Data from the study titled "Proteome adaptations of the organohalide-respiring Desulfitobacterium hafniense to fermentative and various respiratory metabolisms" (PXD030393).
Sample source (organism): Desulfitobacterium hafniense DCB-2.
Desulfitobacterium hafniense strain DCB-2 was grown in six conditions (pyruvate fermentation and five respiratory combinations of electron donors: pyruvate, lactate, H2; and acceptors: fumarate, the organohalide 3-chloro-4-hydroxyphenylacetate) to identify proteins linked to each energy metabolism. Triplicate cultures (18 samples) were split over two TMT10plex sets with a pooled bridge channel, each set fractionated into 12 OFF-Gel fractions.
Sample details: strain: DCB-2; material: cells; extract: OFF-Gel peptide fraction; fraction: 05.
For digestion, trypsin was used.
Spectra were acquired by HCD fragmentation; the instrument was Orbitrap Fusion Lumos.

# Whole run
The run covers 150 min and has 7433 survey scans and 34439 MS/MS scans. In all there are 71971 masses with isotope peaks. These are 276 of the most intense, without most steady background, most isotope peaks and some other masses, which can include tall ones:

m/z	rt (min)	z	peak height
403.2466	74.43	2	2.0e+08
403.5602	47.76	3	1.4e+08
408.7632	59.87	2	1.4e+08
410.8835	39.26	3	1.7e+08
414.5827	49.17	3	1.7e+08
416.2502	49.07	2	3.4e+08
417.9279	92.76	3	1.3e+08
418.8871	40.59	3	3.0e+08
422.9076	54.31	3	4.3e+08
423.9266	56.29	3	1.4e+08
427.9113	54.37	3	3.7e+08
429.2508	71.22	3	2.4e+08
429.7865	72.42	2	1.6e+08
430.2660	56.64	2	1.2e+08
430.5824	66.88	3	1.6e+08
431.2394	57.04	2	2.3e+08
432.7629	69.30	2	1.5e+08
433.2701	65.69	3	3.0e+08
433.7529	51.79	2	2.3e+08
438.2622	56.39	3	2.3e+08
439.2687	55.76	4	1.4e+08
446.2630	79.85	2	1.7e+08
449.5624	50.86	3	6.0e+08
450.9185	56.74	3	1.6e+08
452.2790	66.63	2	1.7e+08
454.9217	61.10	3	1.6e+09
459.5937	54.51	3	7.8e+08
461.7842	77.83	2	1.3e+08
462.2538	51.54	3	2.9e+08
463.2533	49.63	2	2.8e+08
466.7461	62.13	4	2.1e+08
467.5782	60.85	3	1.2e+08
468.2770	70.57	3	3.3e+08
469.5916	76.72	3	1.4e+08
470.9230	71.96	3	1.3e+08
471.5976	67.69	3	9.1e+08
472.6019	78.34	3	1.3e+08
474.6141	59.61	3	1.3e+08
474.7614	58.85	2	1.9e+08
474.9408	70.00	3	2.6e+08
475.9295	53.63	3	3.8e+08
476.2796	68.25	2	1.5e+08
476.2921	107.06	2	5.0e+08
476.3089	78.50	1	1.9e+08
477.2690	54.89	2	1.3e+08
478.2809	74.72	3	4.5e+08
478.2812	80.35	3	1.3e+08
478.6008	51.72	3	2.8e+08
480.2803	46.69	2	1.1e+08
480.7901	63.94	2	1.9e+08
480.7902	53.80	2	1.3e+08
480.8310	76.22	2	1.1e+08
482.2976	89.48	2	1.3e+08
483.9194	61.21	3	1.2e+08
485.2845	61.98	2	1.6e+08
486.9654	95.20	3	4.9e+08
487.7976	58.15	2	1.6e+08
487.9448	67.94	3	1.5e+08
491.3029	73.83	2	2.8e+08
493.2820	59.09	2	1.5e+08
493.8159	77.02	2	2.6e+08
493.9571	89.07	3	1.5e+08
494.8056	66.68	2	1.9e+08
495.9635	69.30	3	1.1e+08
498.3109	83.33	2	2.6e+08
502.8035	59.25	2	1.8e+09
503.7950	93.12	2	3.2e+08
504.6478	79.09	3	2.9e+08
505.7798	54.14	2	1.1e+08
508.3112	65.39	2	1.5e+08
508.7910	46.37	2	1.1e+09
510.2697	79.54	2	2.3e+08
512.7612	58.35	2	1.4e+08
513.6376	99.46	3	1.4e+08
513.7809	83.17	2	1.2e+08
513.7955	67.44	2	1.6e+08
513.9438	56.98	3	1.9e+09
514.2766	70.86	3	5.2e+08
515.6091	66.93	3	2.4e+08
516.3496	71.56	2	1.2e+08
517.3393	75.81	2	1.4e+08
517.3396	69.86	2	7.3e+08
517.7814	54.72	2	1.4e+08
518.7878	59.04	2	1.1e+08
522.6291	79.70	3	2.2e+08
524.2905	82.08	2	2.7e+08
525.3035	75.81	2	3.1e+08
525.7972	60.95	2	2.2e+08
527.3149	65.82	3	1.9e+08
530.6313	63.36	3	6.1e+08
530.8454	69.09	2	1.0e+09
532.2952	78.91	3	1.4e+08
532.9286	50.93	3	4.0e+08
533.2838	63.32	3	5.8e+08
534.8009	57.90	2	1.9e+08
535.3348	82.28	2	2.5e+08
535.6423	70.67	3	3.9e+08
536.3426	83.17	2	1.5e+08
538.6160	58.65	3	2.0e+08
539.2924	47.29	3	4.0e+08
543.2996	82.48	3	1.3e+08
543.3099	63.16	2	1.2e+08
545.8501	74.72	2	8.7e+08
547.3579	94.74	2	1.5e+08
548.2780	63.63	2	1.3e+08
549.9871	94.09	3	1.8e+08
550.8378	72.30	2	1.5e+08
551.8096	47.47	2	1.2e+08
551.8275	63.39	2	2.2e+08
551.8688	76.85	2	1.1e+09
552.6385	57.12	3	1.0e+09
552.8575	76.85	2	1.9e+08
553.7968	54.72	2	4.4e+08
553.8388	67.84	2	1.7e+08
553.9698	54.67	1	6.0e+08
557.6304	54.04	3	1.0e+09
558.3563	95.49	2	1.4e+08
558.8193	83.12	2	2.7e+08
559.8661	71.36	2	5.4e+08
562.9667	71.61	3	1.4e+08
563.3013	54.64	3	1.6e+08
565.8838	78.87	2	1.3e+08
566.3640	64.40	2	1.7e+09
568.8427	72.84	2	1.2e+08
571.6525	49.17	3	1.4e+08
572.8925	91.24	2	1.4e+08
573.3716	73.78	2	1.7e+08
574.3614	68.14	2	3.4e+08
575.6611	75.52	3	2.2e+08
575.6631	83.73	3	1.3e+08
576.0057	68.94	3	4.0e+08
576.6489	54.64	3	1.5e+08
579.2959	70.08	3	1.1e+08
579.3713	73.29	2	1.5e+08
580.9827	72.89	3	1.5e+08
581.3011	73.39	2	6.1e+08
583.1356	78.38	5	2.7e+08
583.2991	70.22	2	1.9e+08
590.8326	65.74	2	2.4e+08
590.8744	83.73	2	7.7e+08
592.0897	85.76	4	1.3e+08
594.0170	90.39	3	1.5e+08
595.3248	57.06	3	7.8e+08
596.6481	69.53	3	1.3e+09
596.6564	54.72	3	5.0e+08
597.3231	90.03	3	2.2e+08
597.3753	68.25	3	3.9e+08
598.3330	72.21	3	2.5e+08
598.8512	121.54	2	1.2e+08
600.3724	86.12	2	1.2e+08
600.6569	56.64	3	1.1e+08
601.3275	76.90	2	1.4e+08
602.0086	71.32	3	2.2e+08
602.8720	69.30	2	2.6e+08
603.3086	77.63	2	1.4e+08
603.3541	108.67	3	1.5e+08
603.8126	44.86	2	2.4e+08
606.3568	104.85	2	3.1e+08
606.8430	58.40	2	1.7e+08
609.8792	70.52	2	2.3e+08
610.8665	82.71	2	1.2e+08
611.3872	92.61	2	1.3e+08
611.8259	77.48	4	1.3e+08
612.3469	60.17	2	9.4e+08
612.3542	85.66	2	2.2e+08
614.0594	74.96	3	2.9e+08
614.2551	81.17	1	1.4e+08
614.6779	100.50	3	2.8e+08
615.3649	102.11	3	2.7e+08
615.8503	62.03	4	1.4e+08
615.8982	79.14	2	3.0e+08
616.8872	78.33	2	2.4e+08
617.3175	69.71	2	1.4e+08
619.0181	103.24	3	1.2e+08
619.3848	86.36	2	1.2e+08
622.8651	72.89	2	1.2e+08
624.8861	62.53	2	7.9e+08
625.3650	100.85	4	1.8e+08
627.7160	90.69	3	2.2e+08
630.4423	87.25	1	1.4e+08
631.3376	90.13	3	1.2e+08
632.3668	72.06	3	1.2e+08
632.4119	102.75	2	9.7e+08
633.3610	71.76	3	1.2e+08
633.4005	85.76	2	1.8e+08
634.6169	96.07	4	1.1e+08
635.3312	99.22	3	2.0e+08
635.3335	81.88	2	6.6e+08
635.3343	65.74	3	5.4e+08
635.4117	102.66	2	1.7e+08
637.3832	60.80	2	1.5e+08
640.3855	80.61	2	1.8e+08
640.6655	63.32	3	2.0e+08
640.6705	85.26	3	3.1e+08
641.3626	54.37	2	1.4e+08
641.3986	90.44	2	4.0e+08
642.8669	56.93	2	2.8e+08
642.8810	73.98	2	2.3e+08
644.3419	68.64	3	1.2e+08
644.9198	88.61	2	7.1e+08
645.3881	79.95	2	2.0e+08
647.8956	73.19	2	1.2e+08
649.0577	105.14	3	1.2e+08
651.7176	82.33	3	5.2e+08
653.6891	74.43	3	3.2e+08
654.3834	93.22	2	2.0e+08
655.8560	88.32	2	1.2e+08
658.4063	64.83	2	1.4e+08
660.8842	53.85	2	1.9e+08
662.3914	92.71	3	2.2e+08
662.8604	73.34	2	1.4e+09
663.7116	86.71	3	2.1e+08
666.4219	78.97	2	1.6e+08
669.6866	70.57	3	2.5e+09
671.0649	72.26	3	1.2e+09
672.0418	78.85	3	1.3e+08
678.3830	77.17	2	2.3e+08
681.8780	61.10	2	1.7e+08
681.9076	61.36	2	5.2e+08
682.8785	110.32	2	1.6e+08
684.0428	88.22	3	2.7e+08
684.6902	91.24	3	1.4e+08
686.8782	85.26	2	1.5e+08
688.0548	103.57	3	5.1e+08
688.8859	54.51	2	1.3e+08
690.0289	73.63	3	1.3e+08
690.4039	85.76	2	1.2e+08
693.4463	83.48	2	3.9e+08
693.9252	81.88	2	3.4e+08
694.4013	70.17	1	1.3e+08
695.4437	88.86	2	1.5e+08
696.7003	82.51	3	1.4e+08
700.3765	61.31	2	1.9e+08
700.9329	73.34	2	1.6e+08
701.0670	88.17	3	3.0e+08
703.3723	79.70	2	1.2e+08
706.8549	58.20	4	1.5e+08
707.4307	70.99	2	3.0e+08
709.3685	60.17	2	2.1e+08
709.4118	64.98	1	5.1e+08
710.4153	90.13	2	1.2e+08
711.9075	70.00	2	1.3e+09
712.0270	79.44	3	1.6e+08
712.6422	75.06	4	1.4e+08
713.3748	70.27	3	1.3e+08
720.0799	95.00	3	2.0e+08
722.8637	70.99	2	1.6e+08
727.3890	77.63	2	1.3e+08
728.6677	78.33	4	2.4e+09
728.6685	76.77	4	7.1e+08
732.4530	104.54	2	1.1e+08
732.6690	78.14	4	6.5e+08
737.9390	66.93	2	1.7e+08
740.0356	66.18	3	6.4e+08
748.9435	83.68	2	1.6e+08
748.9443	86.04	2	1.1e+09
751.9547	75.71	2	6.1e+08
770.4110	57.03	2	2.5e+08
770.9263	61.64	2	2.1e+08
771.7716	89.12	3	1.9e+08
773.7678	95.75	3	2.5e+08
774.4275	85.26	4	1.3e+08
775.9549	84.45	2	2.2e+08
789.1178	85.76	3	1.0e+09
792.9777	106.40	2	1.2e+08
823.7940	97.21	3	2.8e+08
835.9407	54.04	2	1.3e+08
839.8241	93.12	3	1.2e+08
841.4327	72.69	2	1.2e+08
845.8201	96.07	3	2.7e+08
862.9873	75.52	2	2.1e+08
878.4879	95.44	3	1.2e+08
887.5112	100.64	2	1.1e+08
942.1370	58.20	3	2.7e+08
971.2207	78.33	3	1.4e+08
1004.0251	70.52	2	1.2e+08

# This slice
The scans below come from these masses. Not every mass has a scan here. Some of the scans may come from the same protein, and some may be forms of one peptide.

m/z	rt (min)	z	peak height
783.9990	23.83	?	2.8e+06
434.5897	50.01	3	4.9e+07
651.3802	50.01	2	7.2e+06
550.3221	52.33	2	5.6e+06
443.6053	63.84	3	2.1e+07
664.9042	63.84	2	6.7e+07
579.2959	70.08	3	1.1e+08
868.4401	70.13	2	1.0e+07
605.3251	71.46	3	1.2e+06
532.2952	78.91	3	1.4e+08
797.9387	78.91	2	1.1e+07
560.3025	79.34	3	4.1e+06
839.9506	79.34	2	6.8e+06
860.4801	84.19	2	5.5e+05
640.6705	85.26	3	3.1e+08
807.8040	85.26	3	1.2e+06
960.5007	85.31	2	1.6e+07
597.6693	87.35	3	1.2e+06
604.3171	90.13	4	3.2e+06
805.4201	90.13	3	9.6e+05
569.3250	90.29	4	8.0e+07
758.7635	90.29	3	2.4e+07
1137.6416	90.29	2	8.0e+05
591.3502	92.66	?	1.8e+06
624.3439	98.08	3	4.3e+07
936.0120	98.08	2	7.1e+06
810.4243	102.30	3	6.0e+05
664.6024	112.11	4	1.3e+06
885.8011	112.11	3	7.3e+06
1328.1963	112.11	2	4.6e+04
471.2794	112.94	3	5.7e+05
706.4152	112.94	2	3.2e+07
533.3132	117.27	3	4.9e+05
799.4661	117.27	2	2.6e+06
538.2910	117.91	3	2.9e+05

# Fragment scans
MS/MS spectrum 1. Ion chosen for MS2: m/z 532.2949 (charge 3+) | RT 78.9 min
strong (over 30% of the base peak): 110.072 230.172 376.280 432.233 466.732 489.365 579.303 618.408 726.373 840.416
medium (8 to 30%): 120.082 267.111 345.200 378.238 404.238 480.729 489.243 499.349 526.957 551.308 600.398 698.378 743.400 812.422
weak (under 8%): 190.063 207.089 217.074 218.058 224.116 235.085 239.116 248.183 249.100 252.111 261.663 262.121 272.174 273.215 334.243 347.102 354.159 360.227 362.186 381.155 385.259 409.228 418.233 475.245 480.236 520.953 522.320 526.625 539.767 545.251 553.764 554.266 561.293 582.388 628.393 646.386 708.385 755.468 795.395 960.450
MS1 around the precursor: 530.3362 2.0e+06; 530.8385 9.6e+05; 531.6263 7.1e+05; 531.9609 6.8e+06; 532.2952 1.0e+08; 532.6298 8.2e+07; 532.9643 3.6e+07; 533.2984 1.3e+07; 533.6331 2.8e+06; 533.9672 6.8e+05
Leading candidate: (tmt)-DSFFNHEIK(tmt)
Chance of being right: 99%
Marked peaks:
y2+: 489.365
immonium H: 110.072
y1+: 376.280
b5+: 840.416
b3+: 579.303
y3+: 618.408
b4+: 726.373
b2+: 432.233
intact tag: 230.172
immonium F: 120.082
a3+: 551.308
b6-NH3++: 480.729
b1+: 345.200
a4+: 698.378
y4++: 378.238
a5+: 812.422
y3-H2O+: 600.398
b6++: 489.243
internal HE: 267.111
a2+: 404.238
b7++ isotope: 554.266
y4+: 755.468
b7-NH3++: 545.251
internal HE-CO: 239.116
p-NH3+++: 526.625
b7++: 553.764
internal NH: 252.111
internal NH-CO: 224.116
internal HE-H2O: 249.100
b3-H2O+: 561.293
internal FN: 262.121
b6-NH3+: 960.450
internal NHE: 381.155
b6-H2O++: 480.236

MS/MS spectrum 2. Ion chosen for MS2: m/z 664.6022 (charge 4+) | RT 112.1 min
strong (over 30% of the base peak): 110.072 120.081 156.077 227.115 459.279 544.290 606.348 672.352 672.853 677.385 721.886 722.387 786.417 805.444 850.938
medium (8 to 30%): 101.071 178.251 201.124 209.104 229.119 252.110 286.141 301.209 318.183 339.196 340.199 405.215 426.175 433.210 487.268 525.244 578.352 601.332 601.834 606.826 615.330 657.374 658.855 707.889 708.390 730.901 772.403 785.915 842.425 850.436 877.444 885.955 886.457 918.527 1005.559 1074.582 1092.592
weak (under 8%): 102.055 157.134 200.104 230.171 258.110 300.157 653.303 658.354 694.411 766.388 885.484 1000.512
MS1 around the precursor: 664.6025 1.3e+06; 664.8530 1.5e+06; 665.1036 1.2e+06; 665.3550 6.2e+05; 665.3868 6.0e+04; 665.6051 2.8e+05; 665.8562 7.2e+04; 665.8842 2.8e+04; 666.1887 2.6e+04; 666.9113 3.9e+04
Leading candidate: (tmt)-ATGFAQLSSHNVQEALDLGFIAH
Chance of being right: 99%
Marked peaks:
y1+: 156.077
b11++ isotope: 672.853
b11++: 672.352
y2+: 227.115
b4+: 606.348
b12++ isotope: 722.387
immonium H: 110.072
b6+: 805.444
b14++ isotope: 850.938
b12++: 721.886
b13++ isotope: 786.417
b5+: 677.385
y5+: 544.290
immonium F: 120.081
b3+: 459.279
b13++: 785.915
b14++: 850.436
internal LS: 201.124
y7+: 772.403
b9+: 1092.592
y3+: 340.199
internal LGF: 318.183
internal LD: 229.119
a4+: 578.352
b8+: 1005.559
y6+: 657.374
b15++ isotope: 886.457
b7+: 918.527
y2-H2O+: 209.104
internal DLG: 286.141
internal DLGF: 433.210
b9-H2O+: 1074.582
b10++: 615.330
y4+: 487.268
b15++: 885.955
immonium Q: 101.071
internal SSHN: 426.175
internal HN: 252.110
b1+: 301.209
b15-NH3++: 877.444
y8+: 885.484
internal QE: 258.110
immonium E: 102.055
intact tag: 230.171
internal ALD: 300.157
internal AQ: 200.104

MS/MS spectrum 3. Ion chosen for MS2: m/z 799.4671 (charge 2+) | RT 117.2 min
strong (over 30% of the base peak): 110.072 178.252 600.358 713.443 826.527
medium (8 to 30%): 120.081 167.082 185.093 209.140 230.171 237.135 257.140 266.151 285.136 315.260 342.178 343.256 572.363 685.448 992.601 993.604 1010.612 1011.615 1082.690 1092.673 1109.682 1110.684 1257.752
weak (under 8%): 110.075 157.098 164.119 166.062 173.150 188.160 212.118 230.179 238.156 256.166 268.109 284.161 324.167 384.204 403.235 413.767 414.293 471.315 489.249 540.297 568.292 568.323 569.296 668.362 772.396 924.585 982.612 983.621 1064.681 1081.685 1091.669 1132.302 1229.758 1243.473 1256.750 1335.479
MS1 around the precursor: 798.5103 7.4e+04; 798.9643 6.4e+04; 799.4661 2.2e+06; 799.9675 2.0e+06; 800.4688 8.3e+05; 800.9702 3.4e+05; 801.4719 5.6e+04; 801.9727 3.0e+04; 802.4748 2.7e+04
Leading candidate: (tmt)-IAGELLPSVFHVS
Chance of being right: 99%
Marked peaks:
b6+: 826.527
immonium H: 110.072
b5+: 713.443
b4+: 600.358
internal FH: 285.136
internal HV-CO: 209.140
internal HV: 237.135
intact tag: 230.171
immonium F: 120.081
b1+: 343.256
b8+: 1010.612
internal PS-H2O: 167.082
y3+: 342.178
internal PSV-H2O: 266.151
b8-H2O+: 992.601
internal PS: 185.093
a4+: 572.363
b9+: 1109.682
internal FH-CO: 257.140
a5+: 685.448
a1+: 315.260
internal VFH: 384.204
b3+: 471.315
internal PSV: 284.161
b2+: 414.293
b10+: 1256.750
b9-H2O+: 1091.669
internal PS-CO: 157.098
a9+: 1081.685
y4+: 489.249
a8+: 982.612
y7+: 772.396
internal PSVFH: 568.292
y3-H2O+: 324.167

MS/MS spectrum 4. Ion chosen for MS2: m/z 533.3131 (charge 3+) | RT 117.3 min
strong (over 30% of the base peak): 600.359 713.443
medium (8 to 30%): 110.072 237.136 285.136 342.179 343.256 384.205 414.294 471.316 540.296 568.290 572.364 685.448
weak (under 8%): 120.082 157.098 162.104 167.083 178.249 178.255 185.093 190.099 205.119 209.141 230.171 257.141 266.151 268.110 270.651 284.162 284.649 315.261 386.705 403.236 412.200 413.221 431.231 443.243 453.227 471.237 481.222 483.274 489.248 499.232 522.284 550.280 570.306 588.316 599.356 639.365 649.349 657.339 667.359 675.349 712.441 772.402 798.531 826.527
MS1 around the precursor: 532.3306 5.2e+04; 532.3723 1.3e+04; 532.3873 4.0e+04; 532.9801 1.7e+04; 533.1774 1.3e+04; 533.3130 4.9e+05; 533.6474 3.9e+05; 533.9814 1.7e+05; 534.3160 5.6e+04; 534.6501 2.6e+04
The same neutral mass as scan 3, in a different charge state and at about the same time. Shared peaks include scan 3's b2+, b3+, b4+, b5+, b6+, y3+, y4+ and y7+.
Leading candidate: (tmt)-IAGELLPSVFHVS
Chance of being right: 99%
Marked peaks:
b4+: 600.359
b5+: 713.443
a4+: 572.364
internal PSVFH: 568.290
internal FH: 285.136
y3+: 342.179
immonium H: 110.072
b3+: 471.316
a5+: 685.448
internal VFH: 384.205
internal HV: 237.136
b1+: 343.256
b2+: 414.294
internal PSV: 284.162
y7+: 772.402
internal PSVFHV: 667.359
internal PSV-H2O: 266.151
intact tag: 230.171
y4-H2O+: 471.237
b6+: 826.527
internal HV-CO: 209.141
internal PSVF: 431.231
a1+: 315.261
internal PS: 185.093
internal FH-CO: 257.141
y6+: 675.349
y4+: 489.248
y7++: 386.705
internal PS-H2O: 167.083
y5-H2O+: 570.306
internal PS-CO: 157.098
y8++: 443.243
y2+: 205.119
immonium F: 120.082
y5+: 588.316
a6+: 798.531
internal VFHV: 483.274
y6-H2O+: 657.339

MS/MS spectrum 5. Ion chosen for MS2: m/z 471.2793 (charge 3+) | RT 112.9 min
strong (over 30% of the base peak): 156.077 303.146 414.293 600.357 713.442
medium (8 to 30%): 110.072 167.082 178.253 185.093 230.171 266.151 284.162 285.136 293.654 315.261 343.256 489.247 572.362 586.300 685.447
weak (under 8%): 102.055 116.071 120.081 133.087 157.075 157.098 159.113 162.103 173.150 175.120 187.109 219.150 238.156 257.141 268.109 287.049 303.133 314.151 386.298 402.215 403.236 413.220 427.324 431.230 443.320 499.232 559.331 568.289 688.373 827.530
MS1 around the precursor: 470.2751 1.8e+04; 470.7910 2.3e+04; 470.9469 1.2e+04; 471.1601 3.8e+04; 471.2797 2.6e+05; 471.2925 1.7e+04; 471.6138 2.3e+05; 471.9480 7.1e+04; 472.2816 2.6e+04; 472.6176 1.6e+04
Compared with scan 4, the neutral mass is about 186.10 Da lighter. The peaks in common include that scan's b1+, b2+, b4+ and b5+. Shifted by that mass: that scan's y3+ to 156.077 (y1+ here), y4+ to 303.146 (y2+ here), y5+ to 402.215 (y3+ here), y6+ to 489.247 (y4+ here), y7+ to 586.300 (y5+ here).
Leading candidate: (tmt)-IAGELLPSVFH
Chance of being right: 99%
Marked peaks:
b4+: 600.357
y1+: 156.077
b2+: 414.293
y2+: 303.146
b5+: 713.442
a4+: 572.362
intact tag: 230.171
b1+: 343.256
immonium H: 110.072
internal PSV: 284.162
a1+: 315.261
internal PSV-H2O: 266.151
internal PS: 185.093
y5+: 586.300
y4+: 489.247
internal PS-H2O: 167.082
y2-H2O+: 285.136
a5+: 685.447
y5++: 293.654
internal PS-CO: 157.098
y3+: 402.215
internal PSVF: 431.230
a3+: 443.320
immonium F: 120.081
a2+: 386.298
internal SV: 187.109
immonium E: 102.055
internal SV-CO: 159.113
y5-H2O+: 568.289

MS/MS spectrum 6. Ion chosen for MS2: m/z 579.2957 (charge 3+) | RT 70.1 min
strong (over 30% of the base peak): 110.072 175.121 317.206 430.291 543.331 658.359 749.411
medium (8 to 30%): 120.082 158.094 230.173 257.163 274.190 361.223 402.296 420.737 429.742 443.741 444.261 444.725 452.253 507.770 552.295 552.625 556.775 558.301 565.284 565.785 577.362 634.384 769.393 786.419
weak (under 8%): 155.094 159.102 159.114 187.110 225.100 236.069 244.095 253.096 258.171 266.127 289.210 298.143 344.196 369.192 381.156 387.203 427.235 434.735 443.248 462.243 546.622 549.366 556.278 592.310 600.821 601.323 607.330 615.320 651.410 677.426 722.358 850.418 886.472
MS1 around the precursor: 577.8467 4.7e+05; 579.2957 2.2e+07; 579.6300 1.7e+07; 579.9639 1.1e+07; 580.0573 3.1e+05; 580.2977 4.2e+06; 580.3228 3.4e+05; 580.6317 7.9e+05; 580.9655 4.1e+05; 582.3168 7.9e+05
Leading candidate: (tmt)-SIFGDHQDVM(ox)SVR
Chance of being right: 99%
Marked peaks:
immonium H: 110.072
b5+: 749.411
y6-CH4SO+: 658.359
y1+: 175.121
b2+: 430.291
y5-CH4SO+: 543.331
b1+: 317.206
b8++ isotope: 565.785
y7-CH4SO+: 786.419
b8++: 565.284
y4-CH4SO+: 444.261
b6++: 443.741
intact tag: 230.173
y3+: 361.223
a2+: 402.296
b4+: 634.384
b3+: 577.362
b7++: 507.770
immonium F: 120.082
y2+: 274.190
y1-NH3+: 158.094
b8-NH3++: 556.775
y2-NH3+: 257.163
y3-NH3+: 344.196
y6+: 722.358
internal HQ: 266.127
internal SV: 187.110
b6+: 886.472
internal DH-CO: 225.100
a1+: 289.210
b6-H2O++: 434.735
internal DH: 253.096
internal QD: 244.095
b8-H2O++: 556.278
y7+: 850.418
internal SV-CO: 159.114
y5+: 607.330
internal DHQ: 381.156
a3+: 549.366

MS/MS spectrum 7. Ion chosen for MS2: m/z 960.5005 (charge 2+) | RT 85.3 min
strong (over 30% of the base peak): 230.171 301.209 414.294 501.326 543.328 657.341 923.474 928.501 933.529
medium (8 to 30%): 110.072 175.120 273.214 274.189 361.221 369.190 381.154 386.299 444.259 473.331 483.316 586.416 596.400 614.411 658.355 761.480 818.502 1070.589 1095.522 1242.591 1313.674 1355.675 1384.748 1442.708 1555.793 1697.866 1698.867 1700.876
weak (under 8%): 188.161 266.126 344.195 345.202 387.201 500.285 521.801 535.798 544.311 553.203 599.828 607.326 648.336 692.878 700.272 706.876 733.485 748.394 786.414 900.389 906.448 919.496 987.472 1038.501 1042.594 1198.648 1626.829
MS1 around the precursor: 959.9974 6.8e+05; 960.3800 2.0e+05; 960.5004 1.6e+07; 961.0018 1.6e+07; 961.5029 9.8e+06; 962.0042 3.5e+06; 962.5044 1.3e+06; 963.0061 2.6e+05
Against scan 6, this peptide measures about 184.12 Da heavier. Recurring here: scan 6's y1+, y2+, y3+ and y5+. Moved by the same mass: scan 6's b1+ to 501.326 (b3+ here), b2+ to 614.411 (b4+ here), b3+ to 761.480 (b5+ here), b4+ to 818.502 (b6+ here), b5+ to 933.529 (b7+ here).
Leading candidate: (tmt)-ALSIFGDHQDVM(ox)SVR
Chance of being right: 99%
Marked peaks:
y8-CH4SO+: 923.474
b7+: 933.529
b3+: 501.326
y5-CH4SO+: 543.328
b1+: 301.209
p-CH4SO++: 928.501
intact tag: 230.171
b2+: 414.294
b10++: 657.341
a1+: 273.214
b4+: 614.411
y11-CH4SO+: 1242.591
y1+: 175.120
y13-CH4SO+: 1442.708
y10-CH4SO+: 1095.522
b10+: 1313.674
b5+: 761.480
a4+: 586.416
a2+: 386.299
b3-H2O+: 483.316
y14-CH4SO+: 1555.793
y2+: 274.189
b8+: 1070.589
y3+: 361.221
b4-H2O+: 596.400
immonium H: 110.072
y12-CH4SO+: 1355.675
a3+: 473.331
y4-CH4SO+: 444.259
b6+: 818.502
y6-CH4SO+: 658.355
internal DHQ: 381.154
b9++: 599.828
a8+: 1042.594
y7-CH4SO+: 786.414
b11++: 706.876
a5+: 733.485
b8++: 535.798
b9+: 1198.648
y8+: 987.472
y5+: 607.326
b10-H2O++: 648.336
y3-NH3+: 344.195
internal HQ: 266.126
y9-CH4SO+: 1038.501

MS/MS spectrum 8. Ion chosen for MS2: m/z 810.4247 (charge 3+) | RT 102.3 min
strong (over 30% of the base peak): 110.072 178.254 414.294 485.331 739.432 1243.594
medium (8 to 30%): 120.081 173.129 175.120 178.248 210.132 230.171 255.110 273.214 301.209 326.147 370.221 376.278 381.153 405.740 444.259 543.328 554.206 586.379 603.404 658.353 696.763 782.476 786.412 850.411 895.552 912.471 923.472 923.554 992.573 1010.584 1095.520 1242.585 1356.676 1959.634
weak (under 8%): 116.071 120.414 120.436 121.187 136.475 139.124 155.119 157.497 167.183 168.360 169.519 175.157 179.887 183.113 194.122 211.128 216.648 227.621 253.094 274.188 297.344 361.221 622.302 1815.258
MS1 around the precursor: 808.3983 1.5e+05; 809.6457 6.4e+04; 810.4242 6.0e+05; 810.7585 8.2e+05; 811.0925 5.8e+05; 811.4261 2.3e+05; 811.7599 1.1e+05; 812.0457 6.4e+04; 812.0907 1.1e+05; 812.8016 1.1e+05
Compared with scan 7, this peptide measures about 509.27 Da heavier. Recurring here: scan 7's b1+, b2+, y1+, y2+ and y3+. Shifted by that mass: scan 7's b3+ to 1010.584 (b8+ here).
Leading candidate: (tmt)-ALATH(ox)ALSIFGDHQDVM(ox)SVR
Chance of being right: 90%
Marked peaks:
b2+: 414.294
b5+: 739.432
y11-CH4SO+ isotope: 1243.594
immonium H: 110.072
b3+: 485.331
y8-CH4SO+: 923.472
b6++: 405.740
y10-CH4SO+: 1095.520
b1+: 301.209
b4+: 586.379
intact tag: 230.171
y11-CH4SO+: 1242.585
y5-CH4SO+: 543.328
b8-H2O+: 992.573
y1+: 175.120
b5++: 370.221
y7-CH4SO+: 786.412
y4-CH4SO+: 444.259
immonium F: 120.081
a1+: 273.214
internal ATH(ox): 326.147
b8+: 1010.584
internal DHQ: 381.153
y6-CH4SO+: 658.353
y7+: 850.411
b7+: 923.554
y3+: 361.221
y2+: 274.188

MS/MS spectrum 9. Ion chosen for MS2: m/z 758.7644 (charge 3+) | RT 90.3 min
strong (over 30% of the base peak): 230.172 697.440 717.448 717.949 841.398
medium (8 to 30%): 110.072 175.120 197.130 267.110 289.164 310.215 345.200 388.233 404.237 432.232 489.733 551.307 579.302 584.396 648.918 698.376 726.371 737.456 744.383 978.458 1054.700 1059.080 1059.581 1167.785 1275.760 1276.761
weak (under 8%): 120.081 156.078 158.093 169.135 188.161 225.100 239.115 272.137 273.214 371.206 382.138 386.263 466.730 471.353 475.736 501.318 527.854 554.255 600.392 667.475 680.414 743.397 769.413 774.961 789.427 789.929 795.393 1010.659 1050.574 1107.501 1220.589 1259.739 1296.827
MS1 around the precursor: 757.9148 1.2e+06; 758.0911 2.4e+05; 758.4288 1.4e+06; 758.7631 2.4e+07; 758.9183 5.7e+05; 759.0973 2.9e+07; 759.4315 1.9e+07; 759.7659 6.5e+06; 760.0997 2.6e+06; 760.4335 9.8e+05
Relative to scan 1, this peptide measures about 679.41 Da heavier. Recurring here: that scan's b1+, b2+, b3+ and b4+.
Leading candidate: (tmt)-DSFFN(deam)HEIK(tmt)PVIVGGR
Chance of being right: 99%
Marked peaks:
b5+: 841.398
y11++ isotope: 717.949
y11++: 717.448
y7+: 697.440
intact tag: 230.172
b3+: 579.302
b1+: 345.200
b2+: 432.232
b4+: 726.371
a3+: 551.307
immonium H: 110.072
y1+: 175.120
a4+: 698.376
b6++: 489.733
y9++: 584.396
internal PV: 197.130
internal HE: 267.110
y8+: 1054.700
y10++: 648.918
y4+: 388.233
internal PVI: 310.215
a2+: 404.237
y9+: 1167.785
y3+: 289.164
b6+: 978.458
internal HEIK(tmt): 737.456
y1-NH3+: 158.093
y10+: 1296.827
b9++ isotope: 789.929
b7+: 1107.501
y3-NH3+: 272.137
b7++: 554.255
y5+: 501.318
internal PV-CO: 169.135
y6+: 600.392
immonium F: 120.081
b9++: 789.427
y8++: 527.854
y12++: 774.961
internal IK(tmt)PV: 667.475
y4-NH3+: 371.206
internal HE-CO: 239.115
internal N(deam)HE: 382.138
b8+: 1220.589
internal IK(tmt): 471.353
y7-NH3+: 680.414

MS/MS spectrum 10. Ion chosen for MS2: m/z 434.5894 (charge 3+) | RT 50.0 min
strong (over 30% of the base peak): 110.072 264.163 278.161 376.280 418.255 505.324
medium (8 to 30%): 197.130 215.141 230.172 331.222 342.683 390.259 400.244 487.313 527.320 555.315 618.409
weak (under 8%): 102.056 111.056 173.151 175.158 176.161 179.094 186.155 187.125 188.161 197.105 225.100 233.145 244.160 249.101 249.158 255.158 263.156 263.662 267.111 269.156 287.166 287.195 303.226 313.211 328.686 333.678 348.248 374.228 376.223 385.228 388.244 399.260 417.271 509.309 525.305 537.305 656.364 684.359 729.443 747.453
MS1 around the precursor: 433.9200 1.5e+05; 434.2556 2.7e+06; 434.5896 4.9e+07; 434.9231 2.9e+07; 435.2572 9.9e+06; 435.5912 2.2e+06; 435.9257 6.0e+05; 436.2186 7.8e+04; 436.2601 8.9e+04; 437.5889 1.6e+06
Leading candidate: (tmt)-TSHEIQ(deam)K(tmt)
Chance of being right: 99%
Marked peaks:
b2+: 418.255
y2+: 505.324
immonium H: 110.072
b3++: 278.161
y1+: 376.280
intact tag: 230.172
b3+: 555.315
b4++: 342.683
y3+: 618.409
b1+: 331.222
a3+: 527.320
a2+: 390.259
b2-H2O+: 400.244
y2-H2O+: 487.313
b4+: 684.359
immonium E: 102.056
y4+: 747.453
b3-H2O++: 269.156
y4++: 374.228
y4-H2O+: 729.443
a1+: 303.226
a4+: 656.364
b3-H2O+: 537.305
internal SH: 225.100
internal SH-CO: 197.105
internal HE-H2O: 249.101
b4-H2O++: 333.678
internal HE: 267.111

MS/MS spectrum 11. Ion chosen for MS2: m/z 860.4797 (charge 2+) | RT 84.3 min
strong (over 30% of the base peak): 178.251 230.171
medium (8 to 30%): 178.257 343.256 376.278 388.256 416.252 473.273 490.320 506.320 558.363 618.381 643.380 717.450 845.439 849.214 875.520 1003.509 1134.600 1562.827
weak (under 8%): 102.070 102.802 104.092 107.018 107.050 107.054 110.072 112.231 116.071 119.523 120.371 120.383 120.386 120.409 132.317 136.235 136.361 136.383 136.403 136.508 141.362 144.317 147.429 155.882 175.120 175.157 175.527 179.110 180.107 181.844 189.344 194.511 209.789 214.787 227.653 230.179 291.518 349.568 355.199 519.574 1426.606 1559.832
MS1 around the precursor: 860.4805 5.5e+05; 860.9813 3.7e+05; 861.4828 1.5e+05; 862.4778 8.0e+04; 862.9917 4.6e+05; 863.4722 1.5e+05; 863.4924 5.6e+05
Leading candidate: (tmt)-WGLGSDGTVGANK(tmt)
Chance of being right: 99%
Marked peaks:
intact tag: 230.171
b6+: 845.439
y10+: 1134.600
b2+: 473.273
y7+: 875.520
y4+: 618.381
b8+: 1003.509
b1+: 416.252
y1+: 376.278
a1+: 388.256
y2+: 490.320
b4+: 643.380
a3+: 558.363
y5+: 717.450

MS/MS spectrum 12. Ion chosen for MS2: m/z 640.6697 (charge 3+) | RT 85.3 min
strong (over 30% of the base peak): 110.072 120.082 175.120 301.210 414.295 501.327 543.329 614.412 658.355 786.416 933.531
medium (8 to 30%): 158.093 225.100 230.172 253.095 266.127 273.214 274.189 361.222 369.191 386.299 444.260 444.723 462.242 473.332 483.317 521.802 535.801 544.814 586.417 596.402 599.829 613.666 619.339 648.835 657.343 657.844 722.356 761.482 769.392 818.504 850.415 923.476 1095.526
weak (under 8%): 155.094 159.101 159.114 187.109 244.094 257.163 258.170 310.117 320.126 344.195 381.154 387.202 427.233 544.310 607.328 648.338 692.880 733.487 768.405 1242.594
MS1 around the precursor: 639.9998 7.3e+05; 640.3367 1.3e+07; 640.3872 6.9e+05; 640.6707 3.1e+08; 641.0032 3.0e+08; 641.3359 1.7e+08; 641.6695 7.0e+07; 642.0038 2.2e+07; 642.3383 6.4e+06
Same neutral mass as scan 7, at another charge and at about the same time. Recurring here: scan 7's b7+, b8++, b9++, b10++, y1+, y2+, y3+ and y5+.
Leading candidate: (tmt)-ALSIFGDHQDVM(ox)SVR
Chance of being right: 99%
Marked peaks:
b3+: 501.327
immonium H: 110.072
b7+: 933.531
y6-CH4SO+: 658.355
b4+: 614.412
y7-CH4SO+: 786.416
y5-CH4SO+: 543.329
immonium F: 120.082
b2+: 414.295
y1+: 175.120
b1+: 301.210
b10++ isotope: 657.844
b10++: 657.343
intact tag: 230.172
b5+: 761.482
a4+: 586.417
y4-CH4SO+: 444.260
y8-CH4SO+: 923.476
b4-H2O+: 596.402
b3-H2O+: 483.317
b6+: 818.504
b8++: 535.801
y3+: 361.222
y10-CH4SO+: 1095.526
a1+: 273.214
y2+: 274.189
y6+: 722.356
p-CH4SO+++: 619.339
y1-NH3+: 158.093
a3+: 473.332
b9++: 599.829
internal HQ: 266.127
y7+: 850.415
internal DH: 253.095
internal DH-CO: 225.100
b10-NH3++: 648.835
a2+: 386.299
y2-NH3+: 257.163
y3-NH3+: 344.195
y11-CH4SO+: 1242.594
internal DHQ: 381.154
y5+: 607.328
internal FGD: 320.126
b10-H2O++: 648.338
a5+: 733.487
internal SV: 187.109
internal GDH: 310.117
internal SV-CO: 159.114
internal QD: 244.094

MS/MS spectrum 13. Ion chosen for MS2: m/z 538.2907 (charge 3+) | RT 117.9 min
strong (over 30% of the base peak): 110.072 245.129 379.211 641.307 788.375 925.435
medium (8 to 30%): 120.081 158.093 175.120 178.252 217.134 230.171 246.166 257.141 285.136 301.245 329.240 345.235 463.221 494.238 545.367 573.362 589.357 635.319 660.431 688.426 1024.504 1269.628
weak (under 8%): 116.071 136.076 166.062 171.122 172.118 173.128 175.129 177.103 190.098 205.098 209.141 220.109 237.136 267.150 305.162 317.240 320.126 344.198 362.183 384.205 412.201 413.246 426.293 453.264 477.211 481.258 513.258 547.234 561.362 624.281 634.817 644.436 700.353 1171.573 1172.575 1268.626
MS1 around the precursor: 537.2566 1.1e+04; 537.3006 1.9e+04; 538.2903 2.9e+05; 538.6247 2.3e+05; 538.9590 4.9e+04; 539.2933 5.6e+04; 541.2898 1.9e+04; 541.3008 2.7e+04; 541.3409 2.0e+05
Leading candidate: no peptide assigned

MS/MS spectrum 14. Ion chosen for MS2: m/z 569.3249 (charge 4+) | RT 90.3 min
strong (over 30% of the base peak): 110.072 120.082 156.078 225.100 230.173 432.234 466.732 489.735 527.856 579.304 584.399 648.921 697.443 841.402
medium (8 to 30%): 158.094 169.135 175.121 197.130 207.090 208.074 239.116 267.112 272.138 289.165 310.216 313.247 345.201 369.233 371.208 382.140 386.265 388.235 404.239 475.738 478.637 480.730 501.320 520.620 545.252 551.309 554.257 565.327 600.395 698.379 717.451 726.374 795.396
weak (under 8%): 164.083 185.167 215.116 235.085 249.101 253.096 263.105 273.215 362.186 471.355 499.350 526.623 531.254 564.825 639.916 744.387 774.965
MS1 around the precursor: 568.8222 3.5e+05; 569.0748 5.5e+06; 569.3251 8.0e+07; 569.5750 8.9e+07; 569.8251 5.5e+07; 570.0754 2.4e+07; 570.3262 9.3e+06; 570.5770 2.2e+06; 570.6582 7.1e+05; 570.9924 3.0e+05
Same neutral mass as scan 9, in a different charge state and at about the same time. Recurring here: scan 9's y5+, y6+, y7+, y8++, y9++, y10++, y11++ and y12++.
Leading candidate: (tmt)-DSFFN(deam)HEIK(tmt)PVIVGGR
Chance of being right: 99%
Marked peaks:
intact tag: 230.173
immonium F: 120.082
immonium H: 110.072
y7+: 697.443
b3+: 579.304
b2+: 432.234
b6++: 489.735
b5+: 841.402
y10++: 648.921
y8++: 527.856
y9++: 584.399
internal N(deam)H-CO: 225.100
a3+: 551.309
b1+: 345.201
y4+: 388.235
b6-H2O++: 480.730
y5+: 501.320
internal PV-CO: 169.135
internal PV: 197.130
b4+: 726.374
y1+: 175.121
y3+: 289.165
internal HE: 267.112
y6+: 600.395
internal PVI: 310.216
b7++: 554.257
y3-NH3+: 272.138
b7-H2O++: 545.252
a2+: 404.239
y1-NH3+: 158.094
y11++: 717.451
a4+: 698.379
y4-NH3+: 371.208
y11+++: 478.637
internal N(deam)HE: 382.140
internal HE-CO: 239.116
internal IK(tmt): 471.355
y12++: 774.965
b9+++: 526.623
internal N(deam)H: 253.096
y10-H2O++: 639.916
p-H2O++++: 564.825
internal HE-H2O: 249.101
y2-NH3+: 215.116
internal FN(deam): 263.105

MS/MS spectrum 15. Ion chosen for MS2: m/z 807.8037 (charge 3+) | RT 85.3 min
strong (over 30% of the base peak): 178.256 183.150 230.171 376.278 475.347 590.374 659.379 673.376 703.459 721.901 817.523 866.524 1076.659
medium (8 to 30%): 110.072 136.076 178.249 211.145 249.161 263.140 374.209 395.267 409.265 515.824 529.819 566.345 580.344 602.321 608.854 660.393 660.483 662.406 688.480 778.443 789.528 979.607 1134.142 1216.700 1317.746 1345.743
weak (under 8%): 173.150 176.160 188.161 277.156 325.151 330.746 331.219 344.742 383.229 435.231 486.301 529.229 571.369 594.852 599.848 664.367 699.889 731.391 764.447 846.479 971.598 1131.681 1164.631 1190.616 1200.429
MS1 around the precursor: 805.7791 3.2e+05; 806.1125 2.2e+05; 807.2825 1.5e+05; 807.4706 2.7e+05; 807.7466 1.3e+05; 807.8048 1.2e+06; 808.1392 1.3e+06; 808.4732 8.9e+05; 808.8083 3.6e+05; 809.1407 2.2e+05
Leading candidate: (tmt)-TK(tmt)EPGSTGEPLYLDVK(tmt)
Chance of being right: 99%
Marked peaks:
y2+: 475.347
b9++: 673.376
intact tag: 230.171
y3+: 590.374
y1+: 376.278
y4+: 703.459
y5+: 866.524
b10++: 721.901
b3+: 817.523
internal PL-CO: 183.150
y7+: 1076.659
b8++: 608.854
internal PL: 211.145
b3++: 409.265
b9+: 1345.743
immonium Y: 136.076
a9+: 1317.746
y6+: 979.607
internal PLY: 374.209
a3+: 789.528
b6++: 529.819
b2+: 688.480
b8+: 1216.700
internal PLYLD: 602.321
b11++: 778.443
b7++: 580.344
internal LY-CO: 249.161
a2+: 660.483
internal LY: 277.156
b8-H2O++: 599.848
b5++: 486.301
b1+: 331.219
b5+: 971.598
b2++: 344.742
internal PGSTGE: 529.229
b9-H2O++: 664.367

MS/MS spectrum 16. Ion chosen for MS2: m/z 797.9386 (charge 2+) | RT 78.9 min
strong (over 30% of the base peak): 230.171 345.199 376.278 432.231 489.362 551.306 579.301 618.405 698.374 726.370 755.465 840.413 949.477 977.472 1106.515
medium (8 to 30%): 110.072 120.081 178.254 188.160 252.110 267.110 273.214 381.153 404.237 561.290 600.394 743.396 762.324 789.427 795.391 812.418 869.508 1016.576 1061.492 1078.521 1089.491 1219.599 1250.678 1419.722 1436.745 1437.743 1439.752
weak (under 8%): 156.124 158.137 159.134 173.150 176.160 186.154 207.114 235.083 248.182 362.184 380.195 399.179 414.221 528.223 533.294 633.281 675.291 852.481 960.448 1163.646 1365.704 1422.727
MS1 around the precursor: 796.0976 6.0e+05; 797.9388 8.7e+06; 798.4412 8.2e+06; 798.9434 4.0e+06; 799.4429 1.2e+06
Same neutral mass as scan 1, at another charge and at about the same time. Shared peaks include that scan's b2+, b3+, b4+, b5+, y1+, y2+, y3+ and y4+.
Leading candidate: (tmt)-DSFFNHEIK(tmt)
Chance of being right: 99%
Marked peaks:
b5+: 840.413
intact tag: 230.171
y1+: 376.278
y2+: 489.362
b1+: 345.199
b3+: 579.301
b2+: 432.231
a3+: 551.306
b7+: 1106.515
b4+: 726.370
b6+: 977.472
y3+: 618.405
y4+: 755.465
a4+: 698.374
a6+: 949.477
immonium H: 110.072
a2+: 404.237
a5+: 812.418
a7+: 1078.521
y5+: 869.508
internal HE: 267.110
internal NH: 252.110
internal NHE: 381.153
b8+: 1219.599
y8+: 1250.678
y6+: 1016.576
p-NH3++: 789.427
b7-NH3+: 1089.491
y3-H2O+: 600.394
immonium F: 120.081
b3-H2O+: 561.290
internal FNHE: 528.223
y5-NH3+: 852.481
y7+: 1163.646
b6-NH3+: 960.448
internal HEI-H2O: 362.184
internal FNH: 399.179
internal HEI: 380.195
b2-H2O+: 414.221

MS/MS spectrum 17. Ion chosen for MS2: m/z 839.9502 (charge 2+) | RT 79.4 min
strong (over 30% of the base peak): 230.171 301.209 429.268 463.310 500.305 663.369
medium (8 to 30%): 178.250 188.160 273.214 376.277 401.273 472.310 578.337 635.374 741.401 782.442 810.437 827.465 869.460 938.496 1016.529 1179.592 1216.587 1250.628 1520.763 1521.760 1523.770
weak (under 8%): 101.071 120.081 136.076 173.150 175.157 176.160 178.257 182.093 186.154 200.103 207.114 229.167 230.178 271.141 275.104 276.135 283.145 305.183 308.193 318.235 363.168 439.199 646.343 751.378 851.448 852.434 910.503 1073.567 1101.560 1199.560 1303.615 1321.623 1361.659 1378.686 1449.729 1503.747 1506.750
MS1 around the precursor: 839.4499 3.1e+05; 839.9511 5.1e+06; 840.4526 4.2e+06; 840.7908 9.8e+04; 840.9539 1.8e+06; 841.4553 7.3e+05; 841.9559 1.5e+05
Leading candidate: (tmt)-AQAYFQYDSK(tmt)
Chance of being right: 99%
Marked peaks:
intact tag: 230.171
y2+: 463.310
b2+: 429.268
b3+: 500.305
b4+: 663.369
b1+: 301.209
b6+: 938.496
b5+: 810.437
a3+: 472.310
b8+: 1216.587
y6+: 1016.529
a1+: 273.214
y4+: 741.401
a4+: 635.374
y3+: 578.337
a2+: 401.273
y7+: 1179.592
y5+: 869.460
y1+: 376.277
a5+: 782.442
y8+: 1250.628
a6+: 910.503
immonium F: 120.081
internal FQ: 276.135
immonium Y: 136.076
b7+: 1101.560
y5-NH3+: 852.434
internal QAY: 363.168
a7+: 1073.567
internal QA: 200.103
y9+: 1378.686
y9-NH3+: 1361.659
y5-H2O+: 851.448
b8-NH3+: 1199.560
b4-NH3+: 646.343
b9+: 1303.615
immonium Q: 101.071
internal YFQ: 439.199

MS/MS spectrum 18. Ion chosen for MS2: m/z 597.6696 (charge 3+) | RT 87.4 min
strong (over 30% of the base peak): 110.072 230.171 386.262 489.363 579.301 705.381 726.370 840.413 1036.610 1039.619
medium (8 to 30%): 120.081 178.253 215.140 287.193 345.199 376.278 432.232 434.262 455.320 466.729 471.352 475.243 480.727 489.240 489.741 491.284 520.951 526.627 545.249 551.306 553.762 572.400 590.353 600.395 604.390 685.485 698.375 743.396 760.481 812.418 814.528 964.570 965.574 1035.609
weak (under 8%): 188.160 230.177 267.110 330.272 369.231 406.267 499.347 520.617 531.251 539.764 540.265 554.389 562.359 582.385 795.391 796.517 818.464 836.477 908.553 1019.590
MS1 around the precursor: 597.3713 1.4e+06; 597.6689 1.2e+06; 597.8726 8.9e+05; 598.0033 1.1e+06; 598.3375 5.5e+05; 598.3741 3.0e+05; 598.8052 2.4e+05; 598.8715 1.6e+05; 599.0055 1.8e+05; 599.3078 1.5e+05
Against scan 1, the neutral mass is about 196.12 Da heavier. Shared peaks include that scan's b1+, b2+, b3+, b4+, b5+, b6++ and b7++. Shifted by that mass: scan 1's y1+ to 572.400 (y3+ here), y2+ to 685.485 (y4+ here), y3+ to 814.528 (y5+ here).
Leading candidate: (tmt)-DSFFNHEIK(tmt)PV
Chance of being right: 99%
Marked peaks:
intact tag: 230.171
b5+: 840.413
immonium H: 110.072
b3+: 579.301
b4+: 726.370
y3+: 572.400
y4+: 685.485
b7++: 553.762
immonium F: 120.081
y5+: 814.528
y2+: 215.140
internal EIK(tmt): 600.395
b6++ isotope: 489.741
b2+: 432.232
a5+: 812.418
b6-NH3++: 480.727
b6++: 489.240
a4+: 698.375
a3+: 551.306
b7-NH3++: 545.249
b1+: 345.199
y3-H2O+: 554.389
y5-H2O+: 796.517
internal EIK(tmt)-H2O: 582.385

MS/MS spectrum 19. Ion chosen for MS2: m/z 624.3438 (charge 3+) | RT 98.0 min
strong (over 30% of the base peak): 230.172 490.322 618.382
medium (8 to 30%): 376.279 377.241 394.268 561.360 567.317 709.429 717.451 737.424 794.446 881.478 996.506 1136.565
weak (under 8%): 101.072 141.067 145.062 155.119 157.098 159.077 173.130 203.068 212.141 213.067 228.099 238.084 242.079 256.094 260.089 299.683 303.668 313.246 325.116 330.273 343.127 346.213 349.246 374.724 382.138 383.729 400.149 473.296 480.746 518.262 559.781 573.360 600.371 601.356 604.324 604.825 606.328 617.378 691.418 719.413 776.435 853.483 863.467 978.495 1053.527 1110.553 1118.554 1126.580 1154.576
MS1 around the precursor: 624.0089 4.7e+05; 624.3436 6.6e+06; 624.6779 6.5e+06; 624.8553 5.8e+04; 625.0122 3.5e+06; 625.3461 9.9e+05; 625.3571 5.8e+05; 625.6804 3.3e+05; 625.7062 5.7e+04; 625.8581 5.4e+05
Against scan 11, this peptide measures about 151.06 Da heavier. The peaks in common include that scan's y1+, y2+, y4+ and y5+. Moved by the same mass: scan 11's b1+ to 567.317 (b2+ here), b4+ to 794.446 (b5+ here), b6+ to 996.506 (b7+ here), b8+ to 1154.576 (b9+ here).
Leading candidate: (tmt)-FW(kyn)GLGSDGTVGANK(tmt)
Chance of being right: 90%
Marked peaks:
y4+: 618.382
intact tag: 230.172
y2+: 490.322
y1+: 376.279
y3+: 561.360
b4+: 737.424
y5+: 717.451
b5+: 794.446
b2+: 567.317
b9-H2O+: 1136.565
b7+: 996.506
b1+: 377.241
a4+: 709.429
b6+: 881.478
b8+: 1053.527
y2-NH3+: 473.296
internal GSD-H2O: 242.079
b9+: 1154.576
y4-NH3+: 601.356
b3-H2O+: 606.328
b4-H2O+: 719.413
a1+: 349.246
a9+: 1126.580
internal GSD: 260.089
internal VG: 157.098
a6+: 853.483
b6-H2O+: 863.467
b5-H2O+: 776.435
b7-H2O+: 978.495
internal SD: 203.068
internal GS: 145.062
internal GT: 159.077
internal GT-H2O: 141.067
y4-H2O+: 600.371

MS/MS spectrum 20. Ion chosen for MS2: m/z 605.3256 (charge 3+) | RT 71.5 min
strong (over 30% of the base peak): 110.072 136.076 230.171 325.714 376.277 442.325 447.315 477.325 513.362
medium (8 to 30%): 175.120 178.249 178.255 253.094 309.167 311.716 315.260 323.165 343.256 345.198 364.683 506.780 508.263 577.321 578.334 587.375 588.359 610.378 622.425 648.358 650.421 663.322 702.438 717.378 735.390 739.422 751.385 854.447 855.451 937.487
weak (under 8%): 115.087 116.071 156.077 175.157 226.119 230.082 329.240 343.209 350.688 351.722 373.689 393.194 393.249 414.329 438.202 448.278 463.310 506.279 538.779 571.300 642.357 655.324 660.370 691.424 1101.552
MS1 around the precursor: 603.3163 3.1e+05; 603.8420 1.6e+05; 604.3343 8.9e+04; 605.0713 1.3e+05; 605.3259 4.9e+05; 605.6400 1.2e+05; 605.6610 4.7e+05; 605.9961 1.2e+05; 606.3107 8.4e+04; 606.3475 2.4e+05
Leading candidate: (tmt)-IVAHYM(ox)DEYAK(tmt)
Chance of being right: 99%
Marked peaks:
immonium H: 110.072
intact tag: 230.171
b3+: 513.362
y1+: 376.277
immonium Y: 136.076
y2+: 447.315
b4++: 325.714
b2+: 442.325
y3+: 610.378
b4+: 650.421
b1+: 343.256
y5+ isotope: 855.451
y5+: 854.447
y6-CH4SO+: 937.487
y4+: 739.422
a4+: 622.425
a1+: 315.260
a2+: 414.329

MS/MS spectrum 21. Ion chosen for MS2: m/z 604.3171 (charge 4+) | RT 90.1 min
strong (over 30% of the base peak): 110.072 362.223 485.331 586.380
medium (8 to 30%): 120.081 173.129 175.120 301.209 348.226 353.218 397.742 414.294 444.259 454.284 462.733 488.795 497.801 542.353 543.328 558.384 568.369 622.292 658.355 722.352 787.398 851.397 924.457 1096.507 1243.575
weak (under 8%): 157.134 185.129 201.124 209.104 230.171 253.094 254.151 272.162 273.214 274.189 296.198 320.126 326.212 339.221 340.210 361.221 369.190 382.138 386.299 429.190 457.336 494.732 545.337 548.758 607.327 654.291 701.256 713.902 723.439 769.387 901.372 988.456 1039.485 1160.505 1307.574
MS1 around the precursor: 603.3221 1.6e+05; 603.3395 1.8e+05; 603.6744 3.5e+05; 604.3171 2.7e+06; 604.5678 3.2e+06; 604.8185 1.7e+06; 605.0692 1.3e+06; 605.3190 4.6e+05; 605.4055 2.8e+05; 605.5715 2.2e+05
Compared with scan 8, this peptide measures about 15.01 Da lighter. Recurring here: that scan's b1+, b2+, b3+, b4+, y1+, y2+ and y3+.
Leading candidate: (tmt)-ALATHALSIFGDHQ(deam)DVM(ox)SVR
Chance of being right: 99%
Marked peaks:
immonium H: 110.072
b4+: 586.380
b5++: 362.223
b3+: 485.331
b6++: 397.742
b4-H2O+: 568.369
y7-CH4SO+: 787.398
y6-CH4SO+: 658.355
b2+: 414.294
b8-H2O++: 488.795
y5-CH4SO+: 543.328
y10-CH4SO+: 1096.507
y8-CH4SO+: 924.457
y11-CH4SO+: 1243.575
y6+: 722.352
y1+: 175.120
internal LS-CO: 173.129
b1+: 301.209
b5-H2O++: 353.218
y11-CH4SO++: 622.292
b8++: 497.801
a4+: 558.384
y4-CH4SO+: 444.259
y7+: 851.397
immonium F: 120.081
b7++: 454.284
y8-CH4SO++: 462.733
intact tag: 230.171
internal LS: 201.124
y3+: 361.221
internal ALS: 272.162
internal LA-CO: 157.134
internal LA: 185.129
internal HA: 209.104
y11++: 654.291
b5+: 723.439
internal ALS-H2O: 254.151
b9-H2O++: 545.337
b12++: 713.902
y5+: 607.327
a3+: 457.336
y9-CH4SO+: 1039.485
y10+: 1160.505
y8++: 494.732
y2+: 274.189
internal DHQ(deam): 382.138
a2+: 386.299
y8+: 988.456
internal FGD: 320.126
a1+: 273.214
internal DH: 253.094
y11+: 1307.574

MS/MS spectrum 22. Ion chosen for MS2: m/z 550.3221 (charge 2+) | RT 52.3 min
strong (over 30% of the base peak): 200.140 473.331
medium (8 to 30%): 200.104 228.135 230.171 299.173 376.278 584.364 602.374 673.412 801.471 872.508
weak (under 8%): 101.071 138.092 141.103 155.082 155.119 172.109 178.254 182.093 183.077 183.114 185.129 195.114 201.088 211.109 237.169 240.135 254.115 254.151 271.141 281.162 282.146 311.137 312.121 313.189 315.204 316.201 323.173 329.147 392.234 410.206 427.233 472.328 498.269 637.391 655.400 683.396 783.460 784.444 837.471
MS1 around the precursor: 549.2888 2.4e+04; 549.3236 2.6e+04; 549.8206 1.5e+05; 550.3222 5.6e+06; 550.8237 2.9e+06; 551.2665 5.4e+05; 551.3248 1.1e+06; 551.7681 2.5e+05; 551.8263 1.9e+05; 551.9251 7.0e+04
Leading candidate: NLAQAEPK(tmt)
Chance of being right: 99%
Marked peaks:
y2+: 473.331
a2+: 200.140
b2+: 228.135
y4+: 673.412
y1+: 376.278
b3+: 299.173
internal AQ: 200.104
intact tag: 230.171
y3-H2O+: 584.364
y3+: 602.374
y6+: 872.508
y5+: 801.471
y5-NH3+: 784.444
b2-NH3+: 211.109
internal AE-H2O: 183.077
b3-NH3+: 282.146
internal AQA: 271.141
b3-H2O+: 281.162
y5-H2O+: 783.460
internal QAE: 329.147
y5-H2O++: 392.234
internal QAE-H2O: 311.137
internal AQ-CO: 172.109
immonium Q: 101.071
b5+: 498.269
b4-NH3+: 410.206
b4+: 427.233
internal AE: 201.088
internal LA: 185.129
y4-H2O+: 655.400
internal LAQ: 313.189

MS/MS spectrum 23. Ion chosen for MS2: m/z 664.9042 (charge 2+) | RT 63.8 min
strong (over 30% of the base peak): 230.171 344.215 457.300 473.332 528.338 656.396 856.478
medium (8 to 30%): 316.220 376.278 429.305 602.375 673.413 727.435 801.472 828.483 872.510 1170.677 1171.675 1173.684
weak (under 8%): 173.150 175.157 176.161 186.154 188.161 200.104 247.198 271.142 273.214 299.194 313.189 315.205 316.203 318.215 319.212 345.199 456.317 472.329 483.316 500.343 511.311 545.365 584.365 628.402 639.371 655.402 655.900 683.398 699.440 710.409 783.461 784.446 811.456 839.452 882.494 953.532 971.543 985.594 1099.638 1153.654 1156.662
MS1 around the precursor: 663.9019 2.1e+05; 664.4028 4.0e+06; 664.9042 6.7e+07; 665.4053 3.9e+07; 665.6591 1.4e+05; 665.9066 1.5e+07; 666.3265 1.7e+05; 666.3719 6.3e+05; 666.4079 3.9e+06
Relative to scan 22, this peptide measures about 229.16 Da heavier. The peaks in common include that scan's y1+, y2+, y3+, y4+, y5+ and y6+. Moved by the same mass: scan 22's b2+ to 457.300, b3+ to 528.338, b4+ to 656.396, b5+ to 727.435.
Leading candidate: (tmt)-NLAQAEPK(tmt)
Chance of being right: 99%
Marked peaks:
y2+: 473.332
b1+: 344.215
intact tag: 230.171
b4+: 656.396
b6+: 856.478
b2+: 457.300
b3+: 528.338
b5+: 727.435
a2+: 429.305
y4+: 673.413
y6+: 872.510
y1+: 376.278
a1+: 316.220
y3+: 602.375
y5+: 801.472
a6+: 828.483
y3-H2O+: 584.365
a4+: 628.402
y7+: 985.594
y5-NH3+: 784.446
a3+: 500.343
a5+: 699.440
b6-NH3+: 839.452
p-H2O++: 655.900
internal AQ: 200.104
y5-H2O+: 783.461
b5-NH3+: 710.409
b4-NH3+: 639.371
b3-NH3+: 511.311
internal AQA: 271.142
internal LAQ: 313.189
y4-H2O+: 655.402
b7+: 953.532

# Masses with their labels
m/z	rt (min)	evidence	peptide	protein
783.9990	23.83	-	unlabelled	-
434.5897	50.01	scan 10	(tmt)-TSHEIQ(deam)K(tmt)	Pyruvate:ferredoxin oxidoreductase (B8FY18)
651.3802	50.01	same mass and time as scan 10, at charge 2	(tmt)-TSHEIQ(deam)K(tmt)	Pyruvate:ferredoxin oxidoreductase (B8FY18)
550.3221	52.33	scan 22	NLAQAEPK(tmt)	Pyruvate:ferredoxin oxidoreductase (B8FY18)
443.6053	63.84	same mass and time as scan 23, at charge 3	(tmt)-NLAQAEPK(tmt)	Pyruvate:ferredoxin oxidoreductase (B8FY18)
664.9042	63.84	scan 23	(tmt)-NLAQAEPK(tmt)	Pyruvate:ferredoxin oxidoreductase (B8FY18)
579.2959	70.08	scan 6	(tmt)-SIFGDHQDVM(ox)SVR	Pyruvate:ferredoxin oxidoreductase (B8FY18)
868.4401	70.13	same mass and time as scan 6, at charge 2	(tmt)-SIFGDHQDVM(ox)SVR	Pyruvate:ferredoxin oxidoreductase (B8FY18)
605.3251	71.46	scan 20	(tmt)-IVAHYM(ox)DEYAK(tmt)	Pyruvate:ferredoxin oxidoreductase (B8FY18)
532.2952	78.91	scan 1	(tmt)-DSFFNHEIK(tmt)	Pyruvate:ferredoxin oxidoreductase (B8FY18)
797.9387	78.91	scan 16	(tmt)-DSFFNHEIK(tmt)	Pyruvate:ferredoxin oxidoreductase (B8FY18)
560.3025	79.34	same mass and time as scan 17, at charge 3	(tmt)-AQAYFQYDSK(tmt)	Pyruvate:ferredoxin oxidoreductase (B8FY18)
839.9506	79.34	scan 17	(tmt)-AQAYFQYDSK(tmt)	Pyruvate:ferredoxin oxidoreductase (B8FY18)
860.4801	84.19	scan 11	(tmt)-WGLGSDGTVGANK(tmt)	Pyruvate:ferredoxin oxidoreductase (B8FY18)
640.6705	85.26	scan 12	(tmt)-ALSIFGDHQDVM(ox)SVR	Pyruvate:ferredoxin oxidoreductase (B8FY18)
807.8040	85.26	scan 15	(tmt)-TK(tmt)EPGSTGEPLYLDVK(tmt)	Pyruvate:ferredoxin oxidoreductase (B8FY18)
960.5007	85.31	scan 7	(tmt)-ALSIFGDHQDVM(ox)SVR	Pyruvate:ferredoxin oxidoreductase (B8FY18)
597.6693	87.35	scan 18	(tmt)-DSFFNHEIK(tmt)PV	Pyruvate:ferredoxin oxidoreductase (B8FY18)
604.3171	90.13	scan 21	(tmt)-ALATHALSIFGDHQ(deam)DVM(ox)SVR	Pyruvate:ferredoxin oxidoreductase (B8FY18)
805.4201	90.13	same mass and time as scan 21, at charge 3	(tmt)-ALATHALSIFGDHQ(deam)DVM(ox)SVR	Pyruvate:ferredoxin oxidoreductase (B8FY18)
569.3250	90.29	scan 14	(tmt)-DSFFN(deam)HEIK(tmt)PVIVGGR	Pyruvate:ferredoxin oxidoreductase (B8FY18)
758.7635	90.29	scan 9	(tmt)-DSFFN(deam)HEIK(tmt)PVIVGGR	Pyruvate:ferredoxin oxidoreductase (B8FY18)
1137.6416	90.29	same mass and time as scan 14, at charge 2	(tmt)-DSFFN(deam)HEIK(tmt)PVIVGGR	Pyruvate:ferredoxin oxidoreductase (B8FY18)
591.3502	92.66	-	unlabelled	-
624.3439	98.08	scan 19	(tmt)-FW(kyn)GLGSDGTVGANK(tmt)	Pyruvate:ferredoxin oxidoreductase (B8FY18)
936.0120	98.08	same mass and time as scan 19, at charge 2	(tmt)-FW(kyn)GLGSDGTVGANK(tmt)	Pyruvate:ferredoxin oxidoreductase (B8FY18)
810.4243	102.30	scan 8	(tmt)-ALATH(ox)ALSIFGDHQDVM(ox)SVR	Pyruvate:ferredoxin oxidoreductase (B8FY18)
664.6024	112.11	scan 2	(tmt)-ATGFAQLSSHNVQEALDLGFIAH	Pyruvate:ferredoxin oxidoreductase (B8FY18)
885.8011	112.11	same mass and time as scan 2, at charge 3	(tmt)-ATGFAQLSSHNVQEALDLGFIAH	Pyruvate:ferredoxin oxidoreductase (B8FY18)
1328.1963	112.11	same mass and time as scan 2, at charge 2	(tmt)-ATGFAQLSSHNVQEALDLGFIAH	Pyruvate:ferredoxin oxidoreductase (B8FY18)
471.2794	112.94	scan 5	(tmt)-IAGELLPSVFH	Pyruvate:ferredoxin oxidoreductase (B8FY18)
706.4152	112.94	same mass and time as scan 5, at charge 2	(tmt)-IAGELLPSVFH	Pyruvate:ferredoxin oxidoreductase (B8FY18)
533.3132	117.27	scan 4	(tmt)-IAGELLPSVFHVS	Pyruvate:ferredoxin oxidoreductase (B8FY18)
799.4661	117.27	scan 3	(tmt)-IAGELLPSVFHVS	Pyruvate:ferredoxin oxidoreductase (B8FY18)
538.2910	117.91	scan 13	unlabelled	-

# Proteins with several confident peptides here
- Scans 1, 2, 3, 4, 5, 6, 7, 8, 9, 10, 11, 12, 14, 15, 16, 17, 18, 19, 20, 21, 22 and 23: 16 peptides of Pyruvate:ferredoxin oxidoreductase (Dhaf_0054, B8FY18). These scans cover residues 99-111, 114-156, 175-181, 241-251, 329-360, 379-386, 420-433 and 447-456 of its 1176 residues.